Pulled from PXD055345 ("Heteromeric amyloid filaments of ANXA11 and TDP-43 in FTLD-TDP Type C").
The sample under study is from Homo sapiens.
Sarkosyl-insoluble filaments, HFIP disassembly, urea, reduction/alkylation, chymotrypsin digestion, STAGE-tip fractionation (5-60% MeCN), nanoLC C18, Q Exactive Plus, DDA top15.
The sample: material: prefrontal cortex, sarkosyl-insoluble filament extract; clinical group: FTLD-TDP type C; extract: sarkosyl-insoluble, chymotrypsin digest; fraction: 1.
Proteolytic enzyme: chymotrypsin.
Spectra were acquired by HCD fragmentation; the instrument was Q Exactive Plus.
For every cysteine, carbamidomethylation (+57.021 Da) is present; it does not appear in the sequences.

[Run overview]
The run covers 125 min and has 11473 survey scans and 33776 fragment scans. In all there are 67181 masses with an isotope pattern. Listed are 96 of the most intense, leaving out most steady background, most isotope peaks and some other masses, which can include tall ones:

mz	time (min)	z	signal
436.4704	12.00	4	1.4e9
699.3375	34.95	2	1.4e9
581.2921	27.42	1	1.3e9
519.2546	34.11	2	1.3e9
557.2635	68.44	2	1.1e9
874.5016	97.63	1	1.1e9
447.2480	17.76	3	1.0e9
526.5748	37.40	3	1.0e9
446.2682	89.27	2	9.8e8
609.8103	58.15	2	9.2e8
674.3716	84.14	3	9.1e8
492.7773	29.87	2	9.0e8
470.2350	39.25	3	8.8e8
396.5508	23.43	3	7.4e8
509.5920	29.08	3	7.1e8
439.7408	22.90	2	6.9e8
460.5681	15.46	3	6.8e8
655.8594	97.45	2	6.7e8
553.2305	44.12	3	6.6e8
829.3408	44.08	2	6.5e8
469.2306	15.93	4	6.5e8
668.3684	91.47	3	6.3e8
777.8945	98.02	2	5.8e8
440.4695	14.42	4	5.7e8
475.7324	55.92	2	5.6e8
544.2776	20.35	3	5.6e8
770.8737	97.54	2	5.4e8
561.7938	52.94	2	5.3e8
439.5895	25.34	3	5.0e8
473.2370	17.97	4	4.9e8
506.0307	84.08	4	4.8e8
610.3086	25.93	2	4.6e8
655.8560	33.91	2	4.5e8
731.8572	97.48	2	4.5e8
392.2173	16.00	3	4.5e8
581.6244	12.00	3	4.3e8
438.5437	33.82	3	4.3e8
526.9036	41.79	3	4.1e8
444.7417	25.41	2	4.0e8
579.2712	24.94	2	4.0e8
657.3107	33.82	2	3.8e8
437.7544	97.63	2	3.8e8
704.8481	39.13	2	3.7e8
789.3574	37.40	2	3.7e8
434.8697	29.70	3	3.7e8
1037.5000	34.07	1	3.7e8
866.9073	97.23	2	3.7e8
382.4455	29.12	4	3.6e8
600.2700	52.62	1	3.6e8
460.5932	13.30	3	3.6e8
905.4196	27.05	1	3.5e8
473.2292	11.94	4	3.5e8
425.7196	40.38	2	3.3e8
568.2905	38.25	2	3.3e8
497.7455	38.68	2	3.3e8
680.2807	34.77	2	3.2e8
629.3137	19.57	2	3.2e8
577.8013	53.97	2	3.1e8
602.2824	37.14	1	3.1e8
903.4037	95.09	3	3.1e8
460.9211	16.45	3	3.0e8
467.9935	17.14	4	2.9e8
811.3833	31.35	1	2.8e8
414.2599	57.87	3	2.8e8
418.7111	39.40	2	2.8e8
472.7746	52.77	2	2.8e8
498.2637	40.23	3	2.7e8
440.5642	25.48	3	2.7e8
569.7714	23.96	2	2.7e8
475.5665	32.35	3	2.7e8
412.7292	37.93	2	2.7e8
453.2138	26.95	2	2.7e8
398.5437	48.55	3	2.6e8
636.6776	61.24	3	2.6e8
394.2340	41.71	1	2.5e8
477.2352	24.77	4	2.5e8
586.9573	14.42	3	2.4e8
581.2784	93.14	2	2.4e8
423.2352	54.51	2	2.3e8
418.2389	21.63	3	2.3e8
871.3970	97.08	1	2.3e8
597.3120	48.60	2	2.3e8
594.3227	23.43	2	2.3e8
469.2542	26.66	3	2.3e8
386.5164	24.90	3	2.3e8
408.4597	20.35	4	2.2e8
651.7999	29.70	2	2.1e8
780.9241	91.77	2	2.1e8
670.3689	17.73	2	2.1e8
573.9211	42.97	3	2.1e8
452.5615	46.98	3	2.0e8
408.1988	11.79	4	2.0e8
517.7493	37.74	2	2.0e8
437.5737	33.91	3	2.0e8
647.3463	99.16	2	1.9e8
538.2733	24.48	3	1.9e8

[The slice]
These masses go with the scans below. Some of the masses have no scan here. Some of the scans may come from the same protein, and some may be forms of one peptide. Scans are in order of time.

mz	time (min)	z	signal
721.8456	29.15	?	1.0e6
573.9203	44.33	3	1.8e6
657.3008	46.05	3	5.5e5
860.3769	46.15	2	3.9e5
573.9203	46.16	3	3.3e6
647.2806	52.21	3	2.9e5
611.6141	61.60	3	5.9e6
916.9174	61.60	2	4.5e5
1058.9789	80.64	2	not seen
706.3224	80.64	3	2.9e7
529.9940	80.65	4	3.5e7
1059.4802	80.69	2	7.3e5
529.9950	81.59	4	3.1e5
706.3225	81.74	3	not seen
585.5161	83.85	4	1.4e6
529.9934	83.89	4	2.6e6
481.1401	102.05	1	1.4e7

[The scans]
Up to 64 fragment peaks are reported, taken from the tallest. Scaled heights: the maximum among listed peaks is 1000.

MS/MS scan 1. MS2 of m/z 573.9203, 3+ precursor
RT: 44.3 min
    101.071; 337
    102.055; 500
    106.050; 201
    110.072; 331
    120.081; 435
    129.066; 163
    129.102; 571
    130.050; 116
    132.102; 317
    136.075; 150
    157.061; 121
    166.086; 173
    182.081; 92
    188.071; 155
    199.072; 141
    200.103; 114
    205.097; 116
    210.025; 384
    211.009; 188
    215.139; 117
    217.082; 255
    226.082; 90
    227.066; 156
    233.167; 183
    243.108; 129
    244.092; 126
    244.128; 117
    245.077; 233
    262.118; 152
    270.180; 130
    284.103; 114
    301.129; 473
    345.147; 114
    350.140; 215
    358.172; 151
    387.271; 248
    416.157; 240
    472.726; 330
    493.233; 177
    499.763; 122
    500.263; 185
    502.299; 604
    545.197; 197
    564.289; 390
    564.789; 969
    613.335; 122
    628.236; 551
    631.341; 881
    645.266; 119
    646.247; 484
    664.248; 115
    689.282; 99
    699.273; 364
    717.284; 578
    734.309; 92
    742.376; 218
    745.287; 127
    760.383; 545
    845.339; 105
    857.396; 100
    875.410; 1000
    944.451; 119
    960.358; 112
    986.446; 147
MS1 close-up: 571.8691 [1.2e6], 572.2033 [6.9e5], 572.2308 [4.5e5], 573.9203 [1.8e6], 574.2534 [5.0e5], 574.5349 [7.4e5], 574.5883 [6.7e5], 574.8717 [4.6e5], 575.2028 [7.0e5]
Proposed sequence: YHDETAQDEEDRVL
Match probability: 0.99
Interpreted peaks:
101.071 → Imm-Q
102.055 → Imm-E
110.072 → Imm-H
132.102 → y(1)
136.075 → Imm-Y
200.103 → AQ internal
217.082 → DE-CO internal
227.066 → DE-H2O internal
244.092 → QD internal
245.077 → DE internal
301.129 → b(2)
350.140 → b(6)-H2O^2+
387.271 → y(3)
416.157 → b(3)
493.233 → y(8)-H2O^2+
502.299 → y(4)
545.197 → b(4)
613.335 → y(5)-H2O
628.236 → b(5)-H2O
631.341 → y(5)
646.247 → b(5)
699.273 → b(6)-H2O
717.284 → b(6)
742.376 → y(6)-H2O
760.383 → y(6)
845.339 → b(7)
857.396 → y(7)-H2O
875.410 → y(7)
986.446 → y(8)-NH3

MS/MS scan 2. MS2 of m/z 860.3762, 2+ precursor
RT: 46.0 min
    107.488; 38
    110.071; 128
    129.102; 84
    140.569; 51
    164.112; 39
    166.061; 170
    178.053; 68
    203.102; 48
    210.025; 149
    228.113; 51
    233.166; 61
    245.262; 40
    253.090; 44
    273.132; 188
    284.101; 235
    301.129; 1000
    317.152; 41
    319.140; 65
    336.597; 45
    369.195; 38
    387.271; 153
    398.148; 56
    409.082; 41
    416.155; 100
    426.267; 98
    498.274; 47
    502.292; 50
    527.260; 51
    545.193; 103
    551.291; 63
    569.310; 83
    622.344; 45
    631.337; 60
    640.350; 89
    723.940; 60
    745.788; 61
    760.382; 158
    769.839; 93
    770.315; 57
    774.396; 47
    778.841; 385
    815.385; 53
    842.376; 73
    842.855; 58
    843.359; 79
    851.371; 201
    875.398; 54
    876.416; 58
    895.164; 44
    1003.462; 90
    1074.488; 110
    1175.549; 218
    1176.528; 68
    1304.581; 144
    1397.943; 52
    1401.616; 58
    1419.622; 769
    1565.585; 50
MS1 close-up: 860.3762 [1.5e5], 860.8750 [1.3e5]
The same neutral mass as scan 1, in a different charge state, but 2 min later. Shared peaks include that scan's b(2), b(3), b(4), y(3), y(4), y(5), y(6) and y(7).
Proposed sequence: YHDETAQDEEDRVL
Match probability: 0.99
Interpreted peaks:
110.071 → Imm-H
253.090 → HD internal
273.132 → a(2)
301.129 → b(2)
387.271 → y(3)
398.148 → b(3)-H2O
416.155 → b(3)
502.292 → y(4)
545.193 → b(4)
631.337 → y(5)
760.382 → y(6)
769.839 → y(13)-H2O^2+
770.315 → y(13)-NH3^2+
778.841 → y(13)^2+
851.371 → precursor-H2O^2+
875.398 → y(7)
1003.462 → y(8)
1074.488 → y(9)
1175.549 → y(10)
1304.581 → y(11)
1401.616 → y(12)-H2O
1419.622 → y(12)

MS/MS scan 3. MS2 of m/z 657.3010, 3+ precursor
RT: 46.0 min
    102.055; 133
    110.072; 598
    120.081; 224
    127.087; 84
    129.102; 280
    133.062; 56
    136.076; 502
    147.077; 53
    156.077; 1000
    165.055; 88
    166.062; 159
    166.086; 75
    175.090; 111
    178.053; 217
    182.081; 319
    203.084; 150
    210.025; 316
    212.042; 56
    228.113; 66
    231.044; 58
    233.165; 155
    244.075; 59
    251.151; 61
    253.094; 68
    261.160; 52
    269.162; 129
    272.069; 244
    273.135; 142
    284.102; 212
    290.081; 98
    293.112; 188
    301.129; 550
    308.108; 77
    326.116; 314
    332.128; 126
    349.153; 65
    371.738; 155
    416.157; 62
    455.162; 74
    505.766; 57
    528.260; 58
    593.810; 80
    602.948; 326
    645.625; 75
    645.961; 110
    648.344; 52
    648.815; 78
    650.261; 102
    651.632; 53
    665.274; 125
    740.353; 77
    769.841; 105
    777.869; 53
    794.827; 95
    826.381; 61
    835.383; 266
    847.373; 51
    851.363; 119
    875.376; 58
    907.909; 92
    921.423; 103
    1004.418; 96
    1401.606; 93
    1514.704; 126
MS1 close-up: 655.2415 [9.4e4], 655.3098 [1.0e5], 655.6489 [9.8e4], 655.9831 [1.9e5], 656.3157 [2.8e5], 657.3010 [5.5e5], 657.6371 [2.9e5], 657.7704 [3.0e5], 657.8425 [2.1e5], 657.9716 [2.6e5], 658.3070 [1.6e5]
Proposed sequence: YHDETAQDEEDRVLIH
Match probability: 0.90
Interpreted peaks:
102.055 → Imm-E
110.072 → Imm-H
136.076 → Imm-Y
156.077 → y(1)
251.151 → y(2)-H2O
269.162 → y(2)
273.135 → a(2)
301.129 → b(2)
416.157 → b(3)
505.766 → y(8)^2+
602.948 → y(15)^3+
651.632 → precursor-NH3^3+
777.869 → y(13)^2+
794.827 → b(13)^2+
826.381 → y(14)-H2O^2+
835.383 → y(14)^2+
851.363 → b(14)^2+
907.909 → b(15)^2+

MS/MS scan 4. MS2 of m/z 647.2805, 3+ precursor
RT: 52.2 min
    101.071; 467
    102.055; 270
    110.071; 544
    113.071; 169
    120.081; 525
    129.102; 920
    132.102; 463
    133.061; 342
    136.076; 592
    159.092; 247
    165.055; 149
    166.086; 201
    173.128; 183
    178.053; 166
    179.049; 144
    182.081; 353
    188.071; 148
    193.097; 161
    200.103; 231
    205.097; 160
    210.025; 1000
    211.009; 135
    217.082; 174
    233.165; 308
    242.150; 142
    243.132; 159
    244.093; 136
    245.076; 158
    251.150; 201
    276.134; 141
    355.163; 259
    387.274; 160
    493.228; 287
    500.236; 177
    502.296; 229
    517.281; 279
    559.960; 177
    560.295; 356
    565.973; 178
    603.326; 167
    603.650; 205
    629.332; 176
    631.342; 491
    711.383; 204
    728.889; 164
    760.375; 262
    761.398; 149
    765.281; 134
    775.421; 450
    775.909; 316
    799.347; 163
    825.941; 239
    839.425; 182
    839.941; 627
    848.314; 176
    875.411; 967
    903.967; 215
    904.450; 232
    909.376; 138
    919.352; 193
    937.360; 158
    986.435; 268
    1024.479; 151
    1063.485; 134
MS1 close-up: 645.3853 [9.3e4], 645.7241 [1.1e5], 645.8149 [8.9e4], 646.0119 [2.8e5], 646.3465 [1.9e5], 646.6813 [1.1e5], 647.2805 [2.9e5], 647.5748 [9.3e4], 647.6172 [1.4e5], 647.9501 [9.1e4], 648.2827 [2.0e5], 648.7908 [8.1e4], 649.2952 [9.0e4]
Compared with scan 1, this peptide measures about 220.08 Da heavier. Shared peaks include scan 1's y(1), y(3), y(4), y(5), y(6) and y(7). Shifted by that mass: that scan's b(4) to 765.281 (b(6) here), b(6) to 937.360 (b(8) here).
Proposed sequence: GYYHDETAQDEEDRVL
Match probability: 0.99
Interpreted peaks:
101.071 → Imm-Q
102.055 → Imm-E
110.071 → Imm-H
132.102 → y(1)
136.076 → Imm-Y
193.097 → a(2)
387.274 → y(3)
493.228 → y(8)-H2O^2+
502.296 → y(4)
631.342 → y(5)
760.375 → y(6)
765.281 → b(6)
848.314 → b(7)-H2O
875.411 → y(7)
909.376 → a(8)
919.352 → b(8)-H2O
937.360 → b(8)
986.435 → y(8)-NH3

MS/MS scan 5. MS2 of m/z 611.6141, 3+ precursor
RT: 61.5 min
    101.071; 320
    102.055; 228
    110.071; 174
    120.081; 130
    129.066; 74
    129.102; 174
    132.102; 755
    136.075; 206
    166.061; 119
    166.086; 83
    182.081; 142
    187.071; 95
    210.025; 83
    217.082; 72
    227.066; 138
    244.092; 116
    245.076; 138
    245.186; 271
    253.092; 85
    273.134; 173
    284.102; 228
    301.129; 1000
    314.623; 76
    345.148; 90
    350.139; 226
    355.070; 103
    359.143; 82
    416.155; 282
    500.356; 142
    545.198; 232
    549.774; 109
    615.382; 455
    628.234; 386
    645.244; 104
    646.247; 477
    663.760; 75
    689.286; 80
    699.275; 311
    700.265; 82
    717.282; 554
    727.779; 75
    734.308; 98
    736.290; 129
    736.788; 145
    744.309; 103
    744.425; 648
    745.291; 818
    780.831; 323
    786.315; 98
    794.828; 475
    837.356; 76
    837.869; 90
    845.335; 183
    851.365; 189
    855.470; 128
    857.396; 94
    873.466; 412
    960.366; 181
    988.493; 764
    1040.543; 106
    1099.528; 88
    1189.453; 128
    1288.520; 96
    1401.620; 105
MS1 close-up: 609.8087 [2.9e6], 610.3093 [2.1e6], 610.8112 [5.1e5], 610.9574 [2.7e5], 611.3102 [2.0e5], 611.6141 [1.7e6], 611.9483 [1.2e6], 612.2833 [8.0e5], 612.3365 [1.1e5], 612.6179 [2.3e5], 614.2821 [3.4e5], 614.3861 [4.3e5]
Against scan 1, this peptide measures about 113.08 Da heavier. Recurring here: scan 1's b(2), b(3), b(4), b(5), b(6), b(7) and y(1). Moved by the same mass: that scan's y(3) to 500.356 (y(4) here), y(4) to 615.382 (y(5) here), y(5) to 744.425 (y(6) here), y(6) to 873.466 (y(7) here), y(7) to 988.493 (y(8) here).
Proposed sequence: YHDETAQDEEDRVLI
Match probability: 0.99
Interpreted peaks:
101.071 → Imm-Q
102.055 → Imm-E
110.071 → Imm-H
132.102 → y(1)
136.075 → Imm-Y
217.082 → DE-CO internal
227.066 → DE-H2O internal
244.092 → QD internal
245.076 → DE internal
245.186 → y(2)
253.092 → HD internal
273.134 → a(2)
301.129 → b(2)
314.623 → b(5)-H2O^2+
350.139 → b(6)-H2O^2+
359.143 → b(6)^2+
416.155 → b(3)
500.356 → y(4)
545.198 → b(4)
549.774 → y(9)-H2O^2+
615.382 → y(5)
628.234 → b(5)-H2O
646.247 → b(5)
689.286 → a(6)
699.275 → b(6)-H2O
717.282 → b(6)
736.290 → b(12)-H2O^2+
736.788 → b(12)-H2O^2+ isotope
744.425 → y(6)
745.291 → b(12)^2+
786.315 → b(13)-NH3^2+
794.828 → b(13)^2+
845.335 → b(7)
851.365 → b(14)^2+
873.466 → y(7)
960.366 → b(8)
988.493 → y(8)
1099.528 → y(9)-NH3

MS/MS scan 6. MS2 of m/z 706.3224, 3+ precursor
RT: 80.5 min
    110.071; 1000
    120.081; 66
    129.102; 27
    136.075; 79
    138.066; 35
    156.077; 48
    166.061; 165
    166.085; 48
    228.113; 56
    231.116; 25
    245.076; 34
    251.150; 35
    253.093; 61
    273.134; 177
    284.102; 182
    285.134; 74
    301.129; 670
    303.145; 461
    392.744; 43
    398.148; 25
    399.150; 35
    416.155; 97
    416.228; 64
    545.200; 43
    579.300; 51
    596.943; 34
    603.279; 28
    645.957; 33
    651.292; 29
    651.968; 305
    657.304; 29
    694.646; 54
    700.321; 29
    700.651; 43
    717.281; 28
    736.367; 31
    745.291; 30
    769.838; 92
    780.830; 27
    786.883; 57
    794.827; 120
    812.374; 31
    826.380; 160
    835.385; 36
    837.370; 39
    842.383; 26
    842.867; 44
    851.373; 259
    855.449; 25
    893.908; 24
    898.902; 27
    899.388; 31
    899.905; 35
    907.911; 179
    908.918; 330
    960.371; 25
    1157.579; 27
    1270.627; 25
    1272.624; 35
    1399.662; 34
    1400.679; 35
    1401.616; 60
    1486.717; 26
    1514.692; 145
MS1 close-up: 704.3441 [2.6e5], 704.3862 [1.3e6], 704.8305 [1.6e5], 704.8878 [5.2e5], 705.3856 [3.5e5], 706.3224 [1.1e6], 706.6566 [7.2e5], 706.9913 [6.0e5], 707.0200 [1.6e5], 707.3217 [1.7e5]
Relative to scan 3, this peptide measures about 147.06 Da heavier. Recurring here: scan 3's b(2), b(3), b(13)^2+, b(14)^2+ and b(15)^2+. Moved by the same mass, divided by the ion's charge: that scan's y(1) to 303.145 (y(2) here), y(2) to 416.228 (y(3) here), y(8)^2+ to 579.300 (y(9)^2+ here), y(14)^2+ to 908.918 (y(15)^2+ here), y(15)^3+ to 651.968 (y(16)^3+ here).
Proposed sequence: YHDETAQDEEDRVLIHF
Match probability: 0.99
Interpreted peaks:
110.071 → Imm-H
120.081 → Imm-F
136.075 → Imm-Y
166.085 → y(1)
245.076 → DE internal
251.150 → IH internal
253.093 → HD internal
273.134 → a(2)
285.134 → y(2)-H2O
301.129 → b(2)
303.145 → y(2)
392.744 → y(6)^2+
398.148 → b(3)-H2O
416.155 → b(3)
416.228 → y(3)
545.200 → b(4)
579.300 → y(9)^2+
651.968 → y(16)^3+
700.321 → precursor-H2O^3+
700.651 → precursor-NH3^3+
717.281 → b(6)
736.367 → y(12)^2+
745.291 → b(12)^2+
786.883 → y(13)^2+
794.827 → b(13)^2+
851.373 → b(14)^2+
898.902 → b(15)-H2O^2+
899.905 → y(15)-H2O^2+
907.911 → b(15)^2+
908.918 → y(15)^2+
960.371 → b(8)
1272.624 → y(10)
1400.679 → y(11)

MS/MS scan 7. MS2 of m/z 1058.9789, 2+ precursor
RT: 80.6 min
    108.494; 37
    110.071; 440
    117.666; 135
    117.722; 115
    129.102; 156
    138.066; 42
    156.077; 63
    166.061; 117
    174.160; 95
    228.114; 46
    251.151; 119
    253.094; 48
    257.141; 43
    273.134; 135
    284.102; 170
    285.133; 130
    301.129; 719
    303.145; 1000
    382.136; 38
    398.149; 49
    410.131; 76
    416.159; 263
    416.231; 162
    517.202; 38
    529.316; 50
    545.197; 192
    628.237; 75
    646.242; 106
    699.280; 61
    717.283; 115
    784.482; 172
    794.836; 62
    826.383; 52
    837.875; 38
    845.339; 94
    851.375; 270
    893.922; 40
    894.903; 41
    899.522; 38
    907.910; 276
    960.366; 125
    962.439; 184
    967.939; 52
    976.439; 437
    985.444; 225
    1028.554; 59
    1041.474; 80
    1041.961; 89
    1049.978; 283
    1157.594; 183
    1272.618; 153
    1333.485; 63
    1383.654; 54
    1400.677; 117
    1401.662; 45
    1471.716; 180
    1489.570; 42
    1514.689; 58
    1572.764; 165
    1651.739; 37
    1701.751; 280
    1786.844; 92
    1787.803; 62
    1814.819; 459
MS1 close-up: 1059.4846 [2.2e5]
Same neutral mass as scan 6, in a different charge state and at about the same time. Recurring here: scan 6's b(8), b(13)^2+, b(14)^2+, b(15)^2+, y(2), y(3), y(10) and y(11).
Proposed sequence: YHDETAQDEEDRVLIHF
Match probability: 0.99
Interpreted peaks:
110.071 → Imm-H
251.151 → IH internal
253.094 → HD internal
273.134 → a(2)
285.133 → y(2)-H2O
301.129 → b(2)
303.145 → y(2)
382.136 → HDE internal
398.149 → b(3)-H2O
416.159 → b(3)
416.231 → y(3)
517.202 → a(4)
529.316 → y(4)
545.197 → b(4)
628.237 → b(5)-H2O
646.242 → b(5)
699.280 → b(6)-H2O
717.283 → b(6)
784.482 → y(6)
794.836 → b(13)^2+
845.339 → b(7)
851.375 → b(14)^2+
899.522 → y(7)
907.910 → b(15)^2+
960.366 → b(8)
967.939 → b(16)-NH3^2+
976.439 → b(16)^2+
1028.554 → y(8)
1049.978 → precursor-H2O^2+
1157.594 → y(9)
1272.618 → y(10)
1333.485 → b(11)
1383.654 → y(11)-NH3
1400.677 → y(11)
1471.716 → y(12)
1489.570 → b(12)
1572.764 → y(13)
1701.751 → b(14)
1814.819 → b(15)

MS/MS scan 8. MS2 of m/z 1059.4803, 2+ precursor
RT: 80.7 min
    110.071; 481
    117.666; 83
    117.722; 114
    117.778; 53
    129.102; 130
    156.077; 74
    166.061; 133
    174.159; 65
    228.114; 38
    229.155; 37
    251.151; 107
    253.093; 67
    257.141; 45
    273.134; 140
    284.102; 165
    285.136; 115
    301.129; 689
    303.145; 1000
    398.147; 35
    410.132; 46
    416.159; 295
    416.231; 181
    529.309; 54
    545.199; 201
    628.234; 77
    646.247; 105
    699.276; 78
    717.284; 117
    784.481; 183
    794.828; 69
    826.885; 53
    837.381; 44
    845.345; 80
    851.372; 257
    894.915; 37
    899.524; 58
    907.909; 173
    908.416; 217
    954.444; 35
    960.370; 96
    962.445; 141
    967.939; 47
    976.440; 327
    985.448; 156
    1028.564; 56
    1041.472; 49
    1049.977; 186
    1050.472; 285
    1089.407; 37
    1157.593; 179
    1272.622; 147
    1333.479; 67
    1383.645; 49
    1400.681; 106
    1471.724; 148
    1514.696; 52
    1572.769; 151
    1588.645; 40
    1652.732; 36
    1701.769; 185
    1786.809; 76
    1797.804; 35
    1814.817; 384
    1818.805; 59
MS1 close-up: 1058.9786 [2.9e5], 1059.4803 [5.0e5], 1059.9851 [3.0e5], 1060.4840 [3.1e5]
Proposed sequence: YHDETAQDEEDRVLIHF picked at isotope +1
Match probability: 0.99
Interpreted peaks:
110.071 → Imm-H
251.151 → IH internal
253.093 → HD internal
273.134 → a(2)
285.136 → y(2)-H2O
301.129 → b(2)
303.145 → y(2)
398.147 → b(3)-H2O
416.159 → b(3)
416.231 → y(3)
529.309 → y(4)
545.199 → b(4)
628.234 → b(5)-H2O
646.247 → b(5)
699.276 → b(6)-H2O
717.284 → b(6)
784.481 → y(6)
794.828 → b(13)^2+
845.345 → b(7)
851.372 → b(14)^2+
899.524 → y(7)
907.909 → b(15)^2+
908.416 → b(15)^2+ isotope
960.370 → b(8)
967.939 → b(16)-NH3^2+
976.440 → b(16)^2+
1028.564 → y(8)
1049.977 → precursor-H2O^2+
1050.472 → precursor-NH3^2+
1089.407 → b(9)
1157.593 → y(9)
1272.622 → y(10)
1333.479 → b(11)
1383.645 → y(11)-NH3
1400.681 → y(11)
1471.724 → y(12)
1572.769 → y(13)
1588.645 → b(13)
1797.804 → b(15)-NH3
1814.817 → b(15)

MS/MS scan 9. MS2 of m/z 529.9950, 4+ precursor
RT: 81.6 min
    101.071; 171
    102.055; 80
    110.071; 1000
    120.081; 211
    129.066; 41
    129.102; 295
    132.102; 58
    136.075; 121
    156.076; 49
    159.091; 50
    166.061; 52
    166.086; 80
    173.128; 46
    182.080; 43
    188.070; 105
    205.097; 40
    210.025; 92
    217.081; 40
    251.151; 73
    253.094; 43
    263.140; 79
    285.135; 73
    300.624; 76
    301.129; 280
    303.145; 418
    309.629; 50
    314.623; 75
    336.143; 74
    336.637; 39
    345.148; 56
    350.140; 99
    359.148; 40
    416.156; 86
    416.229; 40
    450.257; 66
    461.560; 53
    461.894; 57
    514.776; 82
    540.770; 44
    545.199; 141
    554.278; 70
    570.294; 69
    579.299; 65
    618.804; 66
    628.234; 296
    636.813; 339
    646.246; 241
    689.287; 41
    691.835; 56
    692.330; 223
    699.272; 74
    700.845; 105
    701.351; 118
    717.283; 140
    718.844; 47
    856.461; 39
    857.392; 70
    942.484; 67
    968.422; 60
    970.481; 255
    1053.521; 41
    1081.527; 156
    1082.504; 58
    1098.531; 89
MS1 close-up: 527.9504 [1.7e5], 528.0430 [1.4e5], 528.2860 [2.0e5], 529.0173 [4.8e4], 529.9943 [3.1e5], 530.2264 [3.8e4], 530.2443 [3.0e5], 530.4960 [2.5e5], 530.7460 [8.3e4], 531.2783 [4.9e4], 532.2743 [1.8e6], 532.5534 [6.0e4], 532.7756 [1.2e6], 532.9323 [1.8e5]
Same neutral mass as scan 6, at another charge. Recurring here: scan 6's b(2), b(3), b(4), b(6), y(1), y(2), y(3) and y(9)^2+.
Proposed sequence: YHDETAQDEEDRVLIHF
Match probability: 0.99
Interpreted peaks:
101.071 → Imm-Q
102.055 → Imm-E
110.071 → Imm-H
120.081 → Imm-F
136.075 → Imm-Y
166.086 → y(1)
251.151 → IH internal
253.094 → HD internal
285.135 → y(2)-H2O
301.129 → b(2)
303.145 → y(2)
314.623 → b(5)-H2O^2+
350.140 → b(6)-H2O^2+
359.148 → b(6)^2+
416.156 → b(3)
416.229 → y(3)
450.257 → y(7)^2+
514.776 → y(8)^2+
545.199 → b(4)
570.294 → y(9)-H2O^2+
579.299 → y(9)^2+
628.234 → b(5)-H2O
636.813 → y(10)^2+
646.246 → b(5)
689.287 → a(6)
691.835 → y(11)-H2O^2+
692.330 → y(11)-NH3^2+
699.272 → b(6)-H2O
700.845 → y(11)^2+
701.351 → y(11)^2+ isotope
717.283 → b(6)

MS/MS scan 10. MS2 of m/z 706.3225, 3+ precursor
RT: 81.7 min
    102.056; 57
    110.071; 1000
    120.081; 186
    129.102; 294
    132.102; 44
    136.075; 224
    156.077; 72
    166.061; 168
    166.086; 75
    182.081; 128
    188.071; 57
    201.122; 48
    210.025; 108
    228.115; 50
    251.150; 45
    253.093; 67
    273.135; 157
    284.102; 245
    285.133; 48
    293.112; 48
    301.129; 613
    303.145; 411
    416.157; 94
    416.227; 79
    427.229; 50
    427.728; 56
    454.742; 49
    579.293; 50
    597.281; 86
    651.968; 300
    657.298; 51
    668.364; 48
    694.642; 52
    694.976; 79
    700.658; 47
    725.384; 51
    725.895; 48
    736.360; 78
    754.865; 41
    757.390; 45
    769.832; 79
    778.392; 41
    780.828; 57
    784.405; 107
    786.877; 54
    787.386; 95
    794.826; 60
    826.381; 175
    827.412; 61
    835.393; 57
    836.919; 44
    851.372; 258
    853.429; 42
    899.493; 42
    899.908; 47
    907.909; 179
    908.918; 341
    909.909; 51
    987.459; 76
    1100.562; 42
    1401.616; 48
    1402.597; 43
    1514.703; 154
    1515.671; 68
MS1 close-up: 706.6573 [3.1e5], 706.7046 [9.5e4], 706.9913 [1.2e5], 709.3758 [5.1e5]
The same precursor as scan 6. Shared peaks include that scan's y(1), y(2), y(3), y(9)^2+, y(12)^2+, y(13)^2+, y(15)^2+ and y(16)^3+.
Proposed sequence: YHDETAQDEEDRVLIHF
Match probability: 0.99
Interpreted peaks:
102.056 → Imm-E
110.071 → Imm-H
120.081 → Imm-F
136.075 → Imm-Y
166.086 → y(1)
251.150 → IH internal
253.093 → HD internal
273.135 → a(2)
285.133 → y(2)-H2O
301.129 → b(2)
303.145 → y(2)
416.157 → b(3)
416.227 → y(3)
579.293 → y(9)^2+
651.968 → y(16)^3+
736.360 → y(12)^2+
786.877 → y(13)^2+
794.826 → b(13)^2+
851.372 → b(14)^2+
899.908 → y(15)-H2O^2+
907.909 → b(15)^2+
908.918 → y(15)^2+

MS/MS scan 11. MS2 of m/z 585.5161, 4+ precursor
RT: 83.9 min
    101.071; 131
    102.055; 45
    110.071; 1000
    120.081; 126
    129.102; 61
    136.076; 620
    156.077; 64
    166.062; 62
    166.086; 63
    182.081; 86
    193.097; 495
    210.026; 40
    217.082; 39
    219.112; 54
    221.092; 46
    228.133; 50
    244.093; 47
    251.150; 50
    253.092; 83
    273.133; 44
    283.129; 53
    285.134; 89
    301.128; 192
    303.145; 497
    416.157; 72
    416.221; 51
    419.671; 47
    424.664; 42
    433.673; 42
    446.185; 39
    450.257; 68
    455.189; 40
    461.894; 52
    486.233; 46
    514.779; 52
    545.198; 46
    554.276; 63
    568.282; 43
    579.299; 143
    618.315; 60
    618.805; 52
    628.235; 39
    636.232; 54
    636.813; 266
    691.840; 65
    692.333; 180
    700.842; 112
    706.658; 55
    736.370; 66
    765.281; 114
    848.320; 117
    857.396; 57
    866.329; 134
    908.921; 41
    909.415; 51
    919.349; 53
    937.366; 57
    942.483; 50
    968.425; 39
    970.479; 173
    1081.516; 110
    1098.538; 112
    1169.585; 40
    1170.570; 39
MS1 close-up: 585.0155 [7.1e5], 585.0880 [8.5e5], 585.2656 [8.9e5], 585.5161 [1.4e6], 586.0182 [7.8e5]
Proposed sequence: GYYHDETAQDEEDRVLIHF picked at isotope +2
Match probability: 0.99
Interpreted peaks:
101.071 → Imm-Q
102.055 → Imm-E
110.071 → Imm-H
120.081 → Imm-F
136.076 → Imm-Y
166.086 → y(1)
193.097 → a(2)
221.092 → b(2)
244.093 → QD internal
251.150 → IH internal
253.092 → HD internal
273.133 → YH-CO internal
285.134 → y(2)-H2O
301.128 → YH internal
303.145 → y(2)
416.157 → YHD internal
424.664 → b(7)-H2O^2+
433.673 → b(7)^2+
450.257 → y(7)^2+
514.779 → y(8)^2+
545.198 → YHDE internal
579.299 → y(9)^2+
636.813 → y(10)^2+
691.840 → y(11)-H2O^2+
692.333 → y(11)-NH3^2+
700.842 → y(11)^2+
765.281 → b(6)
848.320 → b(7)-H2O
866.329 → b(7)
908.921 → y(15)^2+
909.415 → y(15)^2+ isotope
919.349 → b(8)-H2O
937.366 → b(8)

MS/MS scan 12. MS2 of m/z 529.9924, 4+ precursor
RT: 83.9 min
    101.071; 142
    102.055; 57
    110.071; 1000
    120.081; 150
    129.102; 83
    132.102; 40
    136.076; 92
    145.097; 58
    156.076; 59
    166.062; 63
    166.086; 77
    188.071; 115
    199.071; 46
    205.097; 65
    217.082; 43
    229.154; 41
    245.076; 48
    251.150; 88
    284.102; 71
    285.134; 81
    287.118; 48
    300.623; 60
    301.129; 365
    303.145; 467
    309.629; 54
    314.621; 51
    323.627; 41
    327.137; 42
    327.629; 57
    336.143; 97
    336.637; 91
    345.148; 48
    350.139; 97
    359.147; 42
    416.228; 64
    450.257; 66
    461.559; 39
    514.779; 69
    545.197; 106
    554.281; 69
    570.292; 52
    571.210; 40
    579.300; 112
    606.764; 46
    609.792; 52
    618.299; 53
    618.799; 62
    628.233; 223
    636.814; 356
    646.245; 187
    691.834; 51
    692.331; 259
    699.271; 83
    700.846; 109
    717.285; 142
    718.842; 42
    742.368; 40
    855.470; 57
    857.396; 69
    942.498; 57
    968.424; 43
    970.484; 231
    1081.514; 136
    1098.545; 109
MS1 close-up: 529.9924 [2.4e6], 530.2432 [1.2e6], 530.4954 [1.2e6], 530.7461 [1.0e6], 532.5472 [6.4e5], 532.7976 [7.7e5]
The same neutral mass as scan 7, in a different charge state, but 3 min later. The peaks in common include scan 7's b(2), b(4), b(5), b(6), y(2) and y(3).
Proposed sequence: YHDETAQDEEDRVLIHF
Match probability: 0.99
Interpreted peaks:
101.071 → Imm-Q
102.055 → Imm-E
110.071 → Imm-H
120.081 → Imm-F
136.076 → Imm-Y
166.086 → y(1)
217.082 → DE-CO internal
245.076 → DE internal
251.150 → IH internal
285.134 → y(2)-H2O
301.129 → b(2)
303.145 → y(2)
314.621 → b(5)-H2O^2+
323.627 → b(5)^2+
350.139 → b(6)-H2O^2+
359.147 → b(6)^2+
416.228 → y(3)
450.257 → y(7)^2+
514.779 → y(8)^2+
545.197 → b(4)
570.292 → y(9)-H2O^2+
579.300 → y(9)^2+
628.233 → b(5)-H2O
636.814 → y(10)^2+
646.245 → b(5)
691.834 → y(11)-H2O^2+
692.331 → y(11)-NH3^2+
699.271 → b(6)-H2O
700.846 → y(11)^2+
717.285 → b(6)

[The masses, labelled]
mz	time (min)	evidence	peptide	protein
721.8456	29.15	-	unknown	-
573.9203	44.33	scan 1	YHDETAQDEEDRVL	PLEKHB1
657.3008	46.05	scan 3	YHDETAQDEEDRVLIH	PLEKHB1
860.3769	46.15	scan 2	YHDETAQDEEDRVL	PLEKHB1
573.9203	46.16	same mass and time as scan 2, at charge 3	YHDETAQDEEDRVL	PLEKHB1
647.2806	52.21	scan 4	GYYHDETAQDEEDRVL	PLEKHB1
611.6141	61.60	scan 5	YHDETAQDEEDRVLI	PLEKHB1
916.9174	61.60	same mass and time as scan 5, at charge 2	YHDETAQDEEDRVLI	PLEKHB1
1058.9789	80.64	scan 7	YHDETAQDEEDRVLIHF	PLEKHB1
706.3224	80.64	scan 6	YHDETAQDEEDRVLIHF	PLEKHB1
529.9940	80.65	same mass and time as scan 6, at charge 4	YHDETAQDEEDRVLIHF	PLEKHB1
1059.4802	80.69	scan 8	YHDETAQDEEDRVLIHF picked at isotope +1	PLEKHB1
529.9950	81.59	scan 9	YHDETAQDEEDRVLIHF	PLEKHB1
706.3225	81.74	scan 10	YHDETAQDEEDRVLIHF	PLEKHB1
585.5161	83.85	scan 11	GYYHDETAQDEEDRVLIHF picked at isotope +2	PLEKHB1
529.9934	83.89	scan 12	YHDETAQDEEDRVLIHF	PLEKHB1
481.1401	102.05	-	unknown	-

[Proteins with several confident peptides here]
- Scans 1, 2, 3, 4, 5, 6, 7, 8, 9, 10, 11 and 12: 6 peptides of Pleckstrin homology domain-containing family B member 1 (PLEKHB1, Q9UF11). These scans cover residues 52-70 of its 243 residues.